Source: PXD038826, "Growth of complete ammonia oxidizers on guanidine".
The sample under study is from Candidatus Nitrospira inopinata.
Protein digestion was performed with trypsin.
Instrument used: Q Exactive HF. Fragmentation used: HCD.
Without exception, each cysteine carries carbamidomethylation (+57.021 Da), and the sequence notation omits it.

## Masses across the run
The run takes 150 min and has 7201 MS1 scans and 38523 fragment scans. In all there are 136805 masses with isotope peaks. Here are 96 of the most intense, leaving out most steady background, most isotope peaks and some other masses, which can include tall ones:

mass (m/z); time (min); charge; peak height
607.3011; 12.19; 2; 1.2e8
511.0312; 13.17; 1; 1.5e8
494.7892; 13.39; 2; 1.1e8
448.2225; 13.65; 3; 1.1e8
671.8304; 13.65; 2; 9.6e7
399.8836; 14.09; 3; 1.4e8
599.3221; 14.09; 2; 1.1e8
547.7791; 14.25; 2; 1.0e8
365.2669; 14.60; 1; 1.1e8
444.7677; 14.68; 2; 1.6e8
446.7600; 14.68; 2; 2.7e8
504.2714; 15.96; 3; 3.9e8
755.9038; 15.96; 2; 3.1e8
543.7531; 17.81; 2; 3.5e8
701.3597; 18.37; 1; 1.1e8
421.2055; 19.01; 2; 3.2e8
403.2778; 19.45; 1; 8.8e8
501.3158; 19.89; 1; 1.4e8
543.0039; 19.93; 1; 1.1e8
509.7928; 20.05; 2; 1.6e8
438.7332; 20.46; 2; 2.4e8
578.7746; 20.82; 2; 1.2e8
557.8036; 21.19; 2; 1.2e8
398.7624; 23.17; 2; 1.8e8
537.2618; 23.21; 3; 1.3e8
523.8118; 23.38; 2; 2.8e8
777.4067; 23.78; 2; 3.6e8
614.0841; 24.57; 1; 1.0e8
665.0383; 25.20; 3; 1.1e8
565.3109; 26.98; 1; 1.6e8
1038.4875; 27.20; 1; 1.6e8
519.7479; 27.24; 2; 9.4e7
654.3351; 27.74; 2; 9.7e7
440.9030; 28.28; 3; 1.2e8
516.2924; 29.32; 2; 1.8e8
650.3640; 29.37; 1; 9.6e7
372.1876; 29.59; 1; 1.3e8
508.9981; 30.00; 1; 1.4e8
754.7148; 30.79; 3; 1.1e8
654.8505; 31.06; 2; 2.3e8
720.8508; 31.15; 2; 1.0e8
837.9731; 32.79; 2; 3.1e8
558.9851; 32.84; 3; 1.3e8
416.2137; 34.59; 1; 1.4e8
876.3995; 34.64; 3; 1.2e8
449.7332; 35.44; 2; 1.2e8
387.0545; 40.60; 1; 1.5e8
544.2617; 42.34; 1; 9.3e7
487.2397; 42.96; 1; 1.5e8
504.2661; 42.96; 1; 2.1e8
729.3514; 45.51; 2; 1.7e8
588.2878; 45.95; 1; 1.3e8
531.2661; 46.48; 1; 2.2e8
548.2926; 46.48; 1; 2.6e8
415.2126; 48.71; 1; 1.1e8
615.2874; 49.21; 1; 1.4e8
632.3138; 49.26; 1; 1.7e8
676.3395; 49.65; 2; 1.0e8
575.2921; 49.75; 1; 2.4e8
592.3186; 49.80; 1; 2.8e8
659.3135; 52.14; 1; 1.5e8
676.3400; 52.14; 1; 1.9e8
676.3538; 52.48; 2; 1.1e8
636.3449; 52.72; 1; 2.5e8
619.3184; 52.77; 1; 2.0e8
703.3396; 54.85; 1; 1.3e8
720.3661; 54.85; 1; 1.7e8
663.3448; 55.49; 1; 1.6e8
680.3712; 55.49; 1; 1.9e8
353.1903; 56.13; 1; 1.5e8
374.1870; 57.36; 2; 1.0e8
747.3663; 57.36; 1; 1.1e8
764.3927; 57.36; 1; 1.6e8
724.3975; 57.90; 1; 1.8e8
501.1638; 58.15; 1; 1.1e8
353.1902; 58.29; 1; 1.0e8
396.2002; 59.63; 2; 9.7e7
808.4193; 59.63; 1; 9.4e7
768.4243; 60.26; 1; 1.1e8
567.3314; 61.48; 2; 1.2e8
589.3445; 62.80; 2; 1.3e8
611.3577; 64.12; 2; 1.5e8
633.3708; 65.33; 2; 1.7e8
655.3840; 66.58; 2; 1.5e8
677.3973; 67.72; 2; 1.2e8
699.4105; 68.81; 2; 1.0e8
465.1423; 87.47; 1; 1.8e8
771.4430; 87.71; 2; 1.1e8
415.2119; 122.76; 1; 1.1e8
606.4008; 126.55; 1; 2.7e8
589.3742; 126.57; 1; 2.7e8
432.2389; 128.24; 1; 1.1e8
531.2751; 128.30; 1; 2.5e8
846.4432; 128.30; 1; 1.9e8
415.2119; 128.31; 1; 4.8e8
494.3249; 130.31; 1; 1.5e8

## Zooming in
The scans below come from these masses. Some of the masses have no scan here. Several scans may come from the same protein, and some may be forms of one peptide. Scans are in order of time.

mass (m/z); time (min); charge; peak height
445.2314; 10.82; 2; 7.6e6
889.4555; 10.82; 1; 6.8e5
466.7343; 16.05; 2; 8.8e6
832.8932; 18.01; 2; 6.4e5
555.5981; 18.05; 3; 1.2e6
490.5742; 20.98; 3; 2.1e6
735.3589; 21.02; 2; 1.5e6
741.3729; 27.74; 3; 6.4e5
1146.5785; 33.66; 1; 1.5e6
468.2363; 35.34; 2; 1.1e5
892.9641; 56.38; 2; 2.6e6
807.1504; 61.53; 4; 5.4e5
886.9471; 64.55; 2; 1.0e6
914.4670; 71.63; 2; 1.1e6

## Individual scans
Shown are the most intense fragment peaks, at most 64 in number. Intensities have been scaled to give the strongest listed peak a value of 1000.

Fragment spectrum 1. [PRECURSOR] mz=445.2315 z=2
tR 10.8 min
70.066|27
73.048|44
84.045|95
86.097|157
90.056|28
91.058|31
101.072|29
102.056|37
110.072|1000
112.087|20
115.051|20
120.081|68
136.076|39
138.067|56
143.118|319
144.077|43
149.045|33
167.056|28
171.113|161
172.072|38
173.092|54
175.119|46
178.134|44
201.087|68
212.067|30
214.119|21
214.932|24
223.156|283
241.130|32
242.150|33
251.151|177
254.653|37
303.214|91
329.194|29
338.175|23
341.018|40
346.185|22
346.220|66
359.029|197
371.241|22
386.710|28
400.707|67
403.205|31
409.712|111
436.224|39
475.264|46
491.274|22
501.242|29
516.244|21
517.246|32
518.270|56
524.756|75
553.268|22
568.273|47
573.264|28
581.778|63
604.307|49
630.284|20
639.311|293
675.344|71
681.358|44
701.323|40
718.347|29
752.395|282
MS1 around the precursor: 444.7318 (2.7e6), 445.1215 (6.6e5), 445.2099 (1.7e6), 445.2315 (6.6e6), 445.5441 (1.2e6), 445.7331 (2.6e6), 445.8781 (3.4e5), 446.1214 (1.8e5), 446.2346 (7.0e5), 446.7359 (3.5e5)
Assignment: HLTRYEA, highly likely
Source protein: CRISPR-associated protein Csd2 (NITINOP_2581, A0A0S4KSV4, Candidatus Nitrospira)
What each peak is: immonium E-H2O = 84.045, immonium L/I = 86.097, y1+ = 90.056, immonium E = 102.056, immonium H = 110.072, immonium R-NH3 = 112.087, immonium Y = 136.076, y2-H2O+ = 201.087, a2+ = 223.156, b2+ = 251.151, b4++ = 254.653, internal LTR = 371.241, b6++ = 400.707, precursor-H2O++ = 436.224, b4-NH3+ = 491.274, y5+ = 639.311, y6+ = 752.395

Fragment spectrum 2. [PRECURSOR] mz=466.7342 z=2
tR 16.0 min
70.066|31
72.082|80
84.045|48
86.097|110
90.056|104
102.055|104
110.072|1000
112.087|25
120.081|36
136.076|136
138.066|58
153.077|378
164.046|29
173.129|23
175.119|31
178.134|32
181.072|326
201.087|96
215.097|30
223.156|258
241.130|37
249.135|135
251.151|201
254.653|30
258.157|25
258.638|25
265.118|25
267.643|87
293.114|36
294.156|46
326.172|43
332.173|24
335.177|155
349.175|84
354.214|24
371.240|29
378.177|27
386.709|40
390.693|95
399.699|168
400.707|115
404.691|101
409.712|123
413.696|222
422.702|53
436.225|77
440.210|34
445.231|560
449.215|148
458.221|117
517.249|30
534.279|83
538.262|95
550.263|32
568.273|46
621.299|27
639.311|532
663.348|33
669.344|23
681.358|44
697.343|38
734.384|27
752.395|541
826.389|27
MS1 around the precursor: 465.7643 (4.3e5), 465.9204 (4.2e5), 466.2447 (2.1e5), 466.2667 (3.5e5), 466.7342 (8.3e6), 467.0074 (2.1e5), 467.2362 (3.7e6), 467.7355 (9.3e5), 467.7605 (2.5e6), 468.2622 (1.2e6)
Relative to scan 1, this peptide measures about 43.01 Da heavier. Shared peaks include that scan's y1+, y5+ and y6+. Moved by the same mass: scan 1's b2+ to 294.156.
Assignment: (+43.01)-HLTRYEA, more likely than not
Source protein: CRISPR-associated protein Csd2 (NITINOP_2581, A0A0S4KSV4, Candidatus Nitrospira), if the peptide is right
What each peak is: immonium E-H2O = 84.045, immonium L/I = 86.097, y1+ = 90.056, immonium E = 102.055, immonium H = 110.072, immonium R-NH3 = 112.087, immonium Y = 136.076, a1+ = 153.077, b1+ = 181.072, y2-H2O+ = 201.087, internal TR = 258.157, internal YE-CO = 265.118, b4-NH3++ = 267.643, internal YE = 293.114, b2+ = 294.156, b5-NH3++ = 349.175, internal LTR = 371.240, b6-NH3++ = 413.696, internal RYE = 449.215, precursor-NH3++ = 458.221, b4-NH3+ = 534.279, y4+ = 538.262, internal TRYE = 550.263, y5-H2O+ = 621.299, y5+ = 639.311, b5-NH3+ = 697.343, y6-H2O+ = 734.384, y6+ = 752.395, b6-NH3+ = 826.389

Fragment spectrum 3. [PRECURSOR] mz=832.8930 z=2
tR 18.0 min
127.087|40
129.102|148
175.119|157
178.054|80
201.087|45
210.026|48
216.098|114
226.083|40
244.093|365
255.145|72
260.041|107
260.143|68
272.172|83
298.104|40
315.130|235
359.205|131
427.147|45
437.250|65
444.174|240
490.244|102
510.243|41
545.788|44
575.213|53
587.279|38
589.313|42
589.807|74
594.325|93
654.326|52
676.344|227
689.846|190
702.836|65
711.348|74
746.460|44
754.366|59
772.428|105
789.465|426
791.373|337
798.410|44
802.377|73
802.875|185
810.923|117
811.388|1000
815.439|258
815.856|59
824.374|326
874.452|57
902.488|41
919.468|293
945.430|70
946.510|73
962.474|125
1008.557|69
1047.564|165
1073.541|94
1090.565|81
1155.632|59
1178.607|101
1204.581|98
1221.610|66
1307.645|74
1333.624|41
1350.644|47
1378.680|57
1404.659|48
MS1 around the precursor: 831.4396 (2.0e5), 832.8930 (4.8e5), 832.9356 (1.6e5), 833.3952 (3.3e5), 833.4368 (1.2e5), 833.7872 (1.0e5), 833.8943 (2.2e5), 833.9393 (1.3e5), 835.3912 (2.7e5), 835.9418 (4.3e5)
Assignment: NEAEMKK(+43.01)DSVMSPR, about even or NEAEMK(+43.01)KDSVMSPR, less likely
Too few site-determining ions to place the modification firmly.
Source protein: CRISPR-associated protein Csd2 (NITINOP_2581, A0A0S4KSV4, Candidatus Nitrospira)
What each peak is for the leading candidate: y1+ = 175.119, internal EA = 201.087, a2+ = 216.098, b2-H2O+ = 226.083, b2+ = 244.093, y2-NH3+ = 255.145, internal MK = 260.143, y2+ = 272.172, b3-NH3+ = 298.104, b3+ = 315.130, y3+ = 359.205, b4-NH3+ = 427.147, b4+ = 444.174, y4+ = 490.244, y9++ = 545.788, b5+ = 575.213, y5+ = 589.313, y6+ = 676.344, y12-NH3++ = 702.836, y12++ = 711.348, y7+ = 791.373, precursor-NH3++ = 824.374, y8+ = 962.474, y9-NH3+ = 1073.541, y9+ = 1090.565, y10-NH3+ = 1204.581, y10+ = 1221.610, y11-NH3+ = 1333.624, y11+ = 1350.644, y12-NH3+ = 1404.659

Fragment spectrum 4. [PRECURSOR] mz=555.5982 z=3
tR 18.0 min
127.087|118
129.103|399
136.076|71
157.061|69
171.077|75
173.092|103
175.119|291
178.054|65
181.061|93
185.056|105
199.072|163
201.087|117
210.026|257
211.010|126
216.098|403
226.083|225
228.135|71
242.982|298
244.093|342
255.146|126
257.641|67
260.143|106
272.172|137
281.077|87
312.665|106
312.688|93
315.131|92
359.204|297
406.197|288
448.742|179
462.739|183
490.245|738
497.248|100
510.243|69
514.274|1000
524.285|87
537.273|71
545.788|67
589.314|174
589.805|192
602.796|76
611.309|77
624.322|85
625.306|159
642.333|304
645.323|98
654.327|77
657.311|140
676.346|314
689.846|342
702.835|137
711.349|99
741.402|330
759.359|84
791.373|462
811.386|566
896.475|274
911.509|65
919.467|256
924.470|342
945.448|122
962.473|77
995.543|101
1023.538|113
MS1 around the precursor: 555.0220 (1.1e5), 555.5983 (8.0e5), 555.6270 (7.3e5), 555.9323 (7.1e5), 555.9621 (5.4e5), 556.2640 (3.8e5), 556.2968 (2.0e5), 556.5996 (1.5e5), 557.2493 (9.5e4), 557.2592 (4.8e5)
Assignment: NEAEMKK(+43.01)DSVMSPR, about even or NEAEMK(+43.01)KDSVMSPR, about even
Too few site-determining ions to place the modification firmly.
Source protein: CRISPR-associated protein Csd2 (NITINOP_2581, A0A0S4KSV4, Candidatus Nitrospira)
What each peak is for the leading candidate: y1+ = 175.119, a2+ = 216.098, b2-H2O+ = 226.083, b2+ = 244.093, y2-NH3+ = 255.146, y2+ = 272.172, b3+ = 315.131, y3+ = 359.204, y4+ = 490.245, y9-NH3++ = 537.273, y9++ = 545.788, y5+ = 589.314, y10-NH3++ = 602.796, y10++ = 611.309, y6+ = 676.346, y12-NH3++ = 702.835, y12++ = 711.349, y7+ = 791.373, y8-NH3+ = 945.448, y8+ = 962.473

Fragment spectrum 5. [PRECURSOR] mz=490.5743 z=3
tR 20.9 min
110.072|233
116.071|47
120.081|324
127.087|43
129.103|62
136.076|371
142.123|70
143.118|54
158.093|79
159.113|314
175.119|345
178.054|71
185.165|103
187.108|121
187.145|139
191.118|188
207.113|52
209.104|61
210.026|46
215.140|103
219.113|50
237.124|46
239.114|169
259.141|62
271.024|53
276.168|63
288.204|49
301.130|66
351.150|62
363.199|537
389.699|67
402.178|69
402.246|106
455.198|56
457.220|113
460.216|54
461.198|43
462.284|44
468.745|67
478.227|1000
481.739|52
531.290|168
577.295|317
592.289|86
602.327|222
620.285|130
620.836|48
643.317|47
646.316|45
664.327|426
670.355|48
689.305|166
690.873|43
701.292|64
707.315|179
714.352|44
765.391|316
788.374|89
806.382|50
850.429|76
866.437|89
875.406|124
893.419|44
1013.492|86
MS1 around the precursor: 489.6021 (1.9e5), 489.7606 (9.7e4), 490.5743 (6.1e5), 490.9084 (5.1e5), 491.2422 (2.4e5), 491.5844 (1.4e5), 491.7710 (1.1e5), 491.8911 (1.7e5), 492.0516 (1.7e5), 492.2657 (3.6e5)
Assignment: AFTHYSVSVDSTR, almost certain
Source protein: CRISPR-associated protein Csd2 (NITINOP_2581, A0A0S4KSV4, Candidatus Nitrospira)
What each peak is: immonium H = 110.072, immonium F = 120.081, immonium Y = 136.076, y1-NH3+ = 158.093, internal SV-CO = 159.113, y1+ = 175.119, internal SV = 187.108, a2+ = 191.118, b2+ = 219.113, internal TH = 239.114, y2-NH3+ = 259.141, y2+ = 276.168, internal HY = 301.130, y3+ = 363.199, internal THY = 402.178, b4+ = 457.220, y4-H2O+ = 460.216, y4-NH3+ = 461.198, y4+ = 478.227, y5+ = 577.295, a5+ = 592.289, b5+ = 620.285, y6-H2O+ = 646.316, y6+ = 664.327, b6-H2O+ = 689.305, b6+ = 707.315, b7-H2O+ = 788.374, b7+ = 806.382, y8+ = 850.429, b8-H2O+ = 875.406, b8+ = 893.419, y9+ = 1013.492

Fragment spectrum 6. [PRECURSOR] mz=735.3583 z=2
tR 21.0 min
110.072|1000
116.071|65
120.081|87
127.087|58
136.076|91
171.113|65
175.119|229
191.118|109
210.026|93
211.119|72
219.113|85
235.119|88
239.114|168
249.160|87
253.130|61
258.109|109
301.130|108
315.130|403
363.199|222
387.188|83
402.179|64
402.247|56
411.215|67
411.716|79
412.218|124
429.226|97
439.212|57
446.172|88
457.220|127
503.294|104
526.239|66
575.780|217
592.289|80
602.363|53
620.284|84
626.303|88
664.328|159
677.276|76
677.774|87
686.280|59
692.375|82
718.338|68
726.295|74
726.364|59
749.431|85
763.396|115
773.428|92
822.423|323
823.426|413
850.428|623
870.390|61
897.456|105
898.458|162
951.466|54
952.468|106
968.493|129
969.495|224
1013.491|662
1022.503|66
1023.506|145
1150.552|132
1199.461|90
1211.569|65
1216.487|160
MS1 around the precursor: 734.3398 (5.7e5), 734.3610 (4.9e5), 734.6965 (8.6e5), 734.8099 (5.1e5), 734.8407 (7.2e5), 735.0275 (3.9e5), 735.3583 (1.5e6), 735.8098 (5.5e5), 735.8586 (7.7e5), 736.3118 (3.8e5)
The same neutral mass as scan 5, in a different charge state and at about the same time. Shared peaks include that scan's b2+, b4+, b5+, y1+, y3+, y6+, y8+ and y9+.
Assignment: AFTHYSVSVDSTR, almost certain
Source protein: CRISPR-associated protein Csd2 (NITINOP_2581, A0A0S4KSV4, Candidatus Nitrospira)
What each peak is: immonium H = 110.072, immonium F = 120.081, immonium Y = 136.076, y1+ = 175.119, a2+ = 191.118, internal TH-CO = 211.119, b2+ = 219.113, internal TH = 239.114, internal HY = 301.130, y3+ = 363.199, internal THY = 402.179, a4+ = 429.226, b4-H2O+ = 439.212, b4+ = 457.220, y10++ = 575.780, a5+ = 592.289, b5+ = 620.284, y11++ = 626.303, y6+ = 664.328, y7+ = 763.396, y8+ = 850.428, y9+ = 1013.491, y10+ = 1150.552

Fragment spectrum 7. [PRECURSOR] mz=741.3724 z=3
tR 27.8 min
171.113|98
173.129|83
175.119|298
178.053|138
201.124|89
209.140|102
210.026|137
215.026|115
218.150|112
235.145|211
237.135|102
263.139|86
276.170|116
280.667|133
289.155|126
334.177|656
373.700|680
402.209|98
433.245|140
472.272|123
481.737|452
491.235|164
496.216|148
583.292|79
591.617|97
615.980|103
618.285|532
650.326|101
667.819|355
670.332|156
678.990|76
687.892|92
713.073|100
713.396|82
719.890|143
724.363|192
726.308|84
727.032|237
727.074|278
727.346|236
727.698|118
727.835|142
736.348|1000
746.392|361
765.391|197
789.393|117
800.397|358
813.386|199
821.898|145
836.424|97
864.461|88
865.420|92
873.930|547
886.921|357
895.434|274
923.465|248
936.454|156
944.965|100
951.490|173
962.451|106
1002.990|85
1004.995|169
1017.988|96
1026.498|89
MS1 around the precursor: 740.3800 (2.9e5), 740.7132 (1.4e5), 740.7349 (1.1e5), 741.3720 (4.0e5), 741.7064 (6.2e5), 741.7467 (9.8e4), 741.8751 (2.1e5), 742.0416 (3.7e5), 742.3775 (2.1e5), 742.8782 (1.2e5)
Assignment: unidentified

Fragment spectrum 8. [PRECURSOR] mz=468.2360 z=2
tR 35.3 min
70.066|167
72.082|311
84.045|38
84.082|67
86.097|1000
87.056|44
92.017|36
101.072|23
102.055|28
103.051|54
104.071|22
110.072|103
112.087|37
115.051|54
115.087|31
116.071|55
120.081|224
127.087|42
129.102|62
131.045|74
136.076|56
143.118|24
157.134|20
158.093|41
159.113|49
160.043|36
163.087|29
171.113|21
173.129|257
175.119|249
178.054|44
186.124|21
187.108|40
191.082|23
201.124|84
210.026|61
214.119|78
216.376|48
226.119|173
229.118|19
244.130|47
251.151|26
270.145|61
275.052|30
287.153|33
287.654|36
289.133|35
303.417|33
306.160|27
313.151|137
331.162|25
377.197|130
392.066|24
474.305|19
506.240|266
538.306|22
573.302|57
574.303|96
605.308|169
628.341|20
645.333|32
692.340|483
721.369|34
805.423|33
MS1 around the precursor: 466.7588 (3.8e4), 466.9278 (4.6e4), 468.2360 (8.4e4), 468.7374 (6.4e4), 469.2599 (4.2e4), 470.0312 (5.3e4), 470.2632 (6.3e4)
Assignment: KDSVM(+15.99)SPR, more likely than not
Source protein: CRISPR-associated protein Csd2 (NITINOP_2581, A0A0S4KSV4, Candidatus Nitrospira), if the peptide is right
What each peak is: immonium P = 70.066, immonium V = 72.082, immonium K-NH3 = 84.082, immonium R-NH3 = 112.087, y1-NH3+ = 158.093, y1+ = 175.119, b2-H2O+ = 226.119, b2+ = 244.130, b5++ = 289.133, b3-H2O+ = 313.151, b3+ = 331.162, y4+ = 506.240, y5+ = 605.308, y6-CH4SO+ = 628.341, y6+ = 692.340

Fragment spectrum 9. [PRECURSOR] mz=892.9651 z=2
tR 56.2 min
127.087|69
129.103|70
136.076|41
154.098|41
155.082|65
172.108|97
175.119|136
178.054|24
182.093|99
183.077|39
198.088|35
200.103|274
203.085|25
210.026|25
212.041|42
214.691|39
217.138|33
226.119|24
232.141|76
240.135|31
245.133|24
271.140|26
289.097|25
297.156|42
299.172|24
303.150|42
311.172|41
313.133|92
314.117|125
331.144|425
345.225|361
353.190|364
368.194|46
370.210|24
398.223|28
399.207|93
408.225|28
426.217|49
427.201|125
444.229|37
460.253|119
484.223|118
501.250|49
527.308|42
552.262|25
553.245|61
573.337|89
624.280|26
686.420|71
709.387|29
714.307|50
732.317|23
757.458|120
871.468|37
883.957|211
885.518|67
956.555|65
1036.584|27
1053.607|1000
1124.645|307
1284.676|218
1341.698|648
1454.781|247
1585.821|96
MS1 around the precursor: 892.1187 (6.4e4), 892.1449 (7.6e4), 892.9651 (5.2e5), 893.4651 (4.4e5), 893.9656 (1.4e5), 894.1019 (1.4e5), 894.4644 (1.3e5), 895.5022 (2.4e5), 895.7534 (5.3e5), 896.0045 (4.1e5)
Assignment: QAMLGCAPAQALLDLGR, almost certain
Source protein: CRISPR-associated protein Csd2 (NITINOP_2581, A0A0S4KSV4, Candidatus Nitrospira)
What each peak is: a2+ = 172.108, y1+ = 175.119, b2-H2O+ = 182.093, b2-NH3+ = 183.077, b2+ = 200.103, internal AM = 203.085, internal ML-CO = 217.138, y2+ = 232.141, internal APA = 240.135, internal ML = 245.133, internal AQA = 271.140, internal GCA = 289.097, internal PAQ = 297.156, a3+ = 303.150, b3-H2O+ = 313.133, b3-NH3+ = 314.117, b3+ = 331.144, y3+ = 345.225, internal APAQ = 368.194, b4-H2O+ = 426.217, b4-NH3+ = 427.201, b4+ = 444.229, y4+ = 460.253, b5-NH3+ = 484.223, b5+ = 501.250, y10++ = 527.308, y5+ = 573.337, y6+ = 686.420, b7-H2O+ = 714.307, b7+ = 732.317, y7+ = 757.458, precursor-H2O++ = 883.957, y8+ = 885.518, y9+ = 956.555, y10-NH3+ = 1036.584, y10+ = 1053.607, y11+ = 1124.645, y12+ = 1284.676, y13+ = 1341.698, y14+ = 1454.781, y15+ = 1585.821

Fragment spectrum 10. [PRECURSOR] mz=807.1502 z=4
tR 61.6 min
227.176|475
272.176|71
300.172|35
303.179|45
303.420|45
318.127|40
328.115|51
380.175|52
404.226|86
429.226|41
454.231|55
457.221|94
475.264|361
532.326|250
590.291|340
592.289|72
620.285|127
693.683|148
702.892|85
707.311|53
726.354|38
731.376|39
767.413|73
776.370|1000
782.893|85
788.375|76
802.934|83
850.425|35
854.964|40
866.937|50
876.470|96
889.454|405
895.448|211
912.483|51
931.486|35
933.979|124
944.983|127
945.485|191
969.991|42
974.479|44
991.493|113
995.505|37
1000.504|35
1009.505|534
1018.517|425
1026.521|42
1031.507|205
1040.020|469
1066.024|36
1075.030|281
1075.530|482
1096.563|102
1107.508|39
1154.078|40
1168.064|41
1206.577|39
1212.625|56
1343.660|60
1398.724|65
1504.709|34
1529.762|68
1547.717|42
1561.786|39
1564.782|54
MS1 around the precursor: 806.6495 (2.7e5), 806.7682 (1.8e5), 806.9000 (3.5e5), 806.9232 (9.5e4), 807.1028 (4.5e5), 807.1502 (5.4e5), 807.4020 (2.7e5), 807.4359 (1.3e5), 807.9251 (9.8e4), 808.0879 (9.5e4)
Assignment: AFTHYSVSVDSTRIPAGVEMWIWDATQR picked at isotope +2, almost certain
Source protein: CRISPR-associated protein Csd2 (NITINOP_2581, A0A0S4KSV4, Candidatus Nitrospira)
What each peak is: internal WI-CO = 272.176, internal WI = 300.172, y2+ = 303.179, internal MW = 318.127, y6-NH3++ = 380.175, y3+ = 404.226, a4+ = 429.226, internal PAGVE = 454.231, b4+ = 457.221, y4+ = 475.264, y5+ = 590.291, a5+ = 592.289, b5+ = 620.285, b6+ = 707.311, b13++ = 726.354, y6+ = 776.370, b14++ = 782.893, b7-H2O+ = 788.375, b16++ = 866.937, y7+ = 889.454, b17++ = 895.448, b18++ = 944.983, b18++ M+1 = 945.485, b26+++ = 974.479, b19-H2O++ = 1000.504, b19++ = 1009.505, b20-H2O++ = 1066.024, b20++ = 1075.030, y8+ = 1075.530, b10+ = 1107.508, b21++ = 1168.064, y9+ = 1206.577, b14+ = 1564.782

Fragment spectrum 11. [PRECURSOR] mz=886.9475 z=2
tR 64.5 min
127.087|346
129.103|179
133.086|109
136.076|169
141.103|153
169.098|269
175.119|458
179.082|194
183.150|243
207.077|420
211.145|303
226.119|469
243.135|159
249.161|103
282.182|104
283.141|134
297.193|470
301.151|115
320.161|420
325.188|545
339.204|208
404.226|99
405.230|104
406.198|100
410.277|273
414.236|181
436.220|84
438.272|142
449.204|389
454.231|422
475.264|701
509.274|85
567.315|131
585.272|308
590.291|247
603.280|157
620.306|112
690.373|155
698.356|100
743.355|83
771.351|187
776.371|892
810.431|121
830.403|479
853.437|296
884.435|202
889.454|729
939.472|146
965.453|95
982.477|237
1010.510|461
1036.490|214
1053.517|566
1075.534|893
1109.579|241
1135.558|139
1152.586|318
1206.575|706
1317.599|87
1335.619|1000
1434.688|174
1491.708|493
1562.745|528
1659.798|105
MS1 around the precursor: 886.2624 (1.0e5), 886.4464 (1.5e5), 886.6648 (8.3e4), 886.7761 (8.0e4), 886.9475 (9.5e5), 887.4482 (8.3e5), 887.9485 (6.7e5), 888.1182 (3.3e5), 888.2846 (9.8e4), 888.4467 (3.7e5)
Assignment: IPAGVEMWIWDATQR, almost certain
Source protein: CRISPR-associated protein Csd2 (NITINOP_2581, A0A0S4KSV4, Candidatus Nitrospira)
What each peak is: internal PA-CO = 141.103, internal PA = 169.098, y1+ = 175.119, a2+ = 183.150, b2+ = 211.145, internal PAG = 226.119, b3+ = 282.182, internal ATQ-H2O = 283.141, internal ATQ = 301.151, internal PAGV = 325.188, b4+ = 339.204, y3+ = 404.226, a5+ = 410.277, b5+ = 438.272, internal PAGVE = 454.231, y4+ = 475.264, b6+ = 567.315, internal PAGVEM = 585.272, y5+ = 590.291, b7+ = 698.356, y6+ = 776.371, y14++ = 830.403, b8+ = 884.435, y7+ = 889.454, y8+ = 1075.534, y9+ = 1206.575, y10-H2O+ = 1317.599, y10+ = 1335.619, y11+ = 1434.688, y12+ = 1491.708, y13+ = 1562.745, y14+ = 1659.798

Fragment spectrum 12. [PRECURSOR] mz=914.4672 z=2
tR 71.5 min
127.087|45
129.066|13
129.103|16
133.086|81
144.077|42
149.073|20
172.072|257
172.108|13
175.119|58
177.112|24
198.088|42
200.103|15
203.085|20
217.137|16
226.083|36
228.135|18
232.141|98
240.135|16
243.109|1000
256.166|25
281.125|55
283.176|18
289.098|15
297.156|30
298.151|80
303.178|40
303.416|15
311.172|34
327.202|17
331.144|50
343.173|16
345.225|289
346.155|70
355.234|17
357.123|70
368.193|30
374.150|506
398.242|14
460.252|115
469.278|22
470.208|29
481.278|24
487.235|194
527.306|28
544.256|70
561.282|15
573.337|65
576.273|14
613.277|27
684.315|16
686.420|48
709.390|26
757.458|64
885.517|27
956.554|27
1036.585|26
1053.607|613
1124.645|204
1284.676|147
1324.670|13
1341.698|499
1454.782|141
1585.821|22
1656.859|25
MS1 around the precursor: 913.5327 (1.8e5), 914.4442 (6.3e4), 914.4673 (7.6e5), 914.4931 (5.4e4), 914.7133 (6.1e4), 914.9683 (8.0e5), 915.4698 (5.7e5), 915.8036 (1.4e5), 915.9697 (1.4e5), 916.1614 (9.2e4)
Against scan 9, this peptide measures about 43.00 Da heavier. The peaks in common include scan 9's y9+, y10+, y10++, y11+, y12+, y13+, y14+ and y15+. Moved by the same mass: scan 9's b2+ to 243.109, b3+ to 374.150, b4+ to 487.235, b5+ to 544.256.
Assignment: (+43.01)-QAMLGCAPAQALLDLGR, highly likely
Source protein: CRISPR-associated protein Csd2 (NITINOP_2581, A0A0S4KSV4, Candidatus Nitrospira)
What each peak is: a1+ = 144.077, b1+ = 172.072, internal AQ-CO = 172.108, y1+ = 175.119, internal AQ = 200.103, internal AM = 203.085, b2-NH3+ = 226.083, y2+ = 232.141, internal APA = 240.135, b2+ = 243.109, internal GCA = 289.098, internal PAQ = 297.156, internal LGC = 331.144, y3+ = 345.225, a3+ = 346.155, b3-NH3+ = 357.123, internal APAQ = 368.193, b3+ = 374.150, y4+ = 460.252, b4-NH3+ = 470.208, internal PAQAL = 481.278, b4+ = 487.235, y10++ = 527.306, b5+ = 544.256, y5+ = 573.337, y6+ = 686.420, y7+ = 757.458, y8+ = 885.517, y9+ = 956.554, y10-NH3+ = 1036.585, y10+ = 1053.607, y11+ = 1124.645, y12+ = 1284.676, y13-NH3+ = 1324.670, y13+ = 1341.698, y14+ = 1454.782, y15+ = 1585.821, y16+ = 1656.859

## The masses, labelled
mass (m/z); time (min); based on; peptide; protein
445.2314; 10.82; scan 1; HLTRYEA; CRISPR-associated protein Csd2 (A0A0S4KSV4)
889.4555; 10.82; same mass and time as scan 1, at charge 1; HLTRYEA; CRISPR-associated protein Csd2 (A0A0S4KSV4)
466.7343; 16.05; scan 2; (+43.01)-HLTRYEA (uncertain); CRISPR-associated protein Csd2 (A0A0S4KSV4), if the peptide is right
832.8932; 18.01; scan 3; NEAEMKK(+43.01)DSVMSPR (site uncertain); CRISPR-associated protein Csd2 (A0A0S4KSV4)
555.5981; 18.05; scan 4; NEAEMKK(+43.01)DSVMSPR (site uncertain); CRISPR-associated protein Csd2 (A0A0S4KSV4)
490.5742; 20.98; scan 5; AFTHYSVSVDSTR; CRISPR-associated protein Csd2 (A0A0S4KSV4)
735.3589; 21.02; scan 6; AFTHYSVSVDSTR; CRISPR-associated protein Csd2 (A0A0S4KSV4)
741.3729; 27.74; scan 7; unknown; -
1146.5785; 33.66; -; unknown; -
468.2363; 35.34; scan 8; KDSVM(+15.99)SPR (uncertain); CRISPR-associated protein Csd2 (A0A0S4KSV4), if the peptide is right
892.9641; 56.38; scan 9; QAMLGCAPAQALLDLGR; CRISPR-associated protein Csd2 (A0A0S4KSV4)
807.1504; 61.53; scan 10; AFTHYSVSVDSTRIPAGVEMWIWDATQR picked at isotope +2; CRISPR-associated protein Csd2 (A0A0S4KSV4)
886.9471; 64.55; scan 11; IPAGVEMWIWDATQR; CRISPR-associated protein Csd2 (A0A0S4KSV4)
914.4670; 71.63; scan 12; (+43.01)-QAMLGCAPAQALLDLGR; CRISPR-associated protein Csd2 (A0A0S4KSV4)

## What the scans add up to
- Scans 1, 3, 4, 5, 6, 9, 10, 11 and 12: 6 peptides of CRISPR-associated protein Csd2 (NITINOP_2581, A0A0S4KSV4, Candidatus Nitrospira). These scans cover residues 261-277 and 284-332 of its 332 residues. Scans 2 and 8 may belong here too.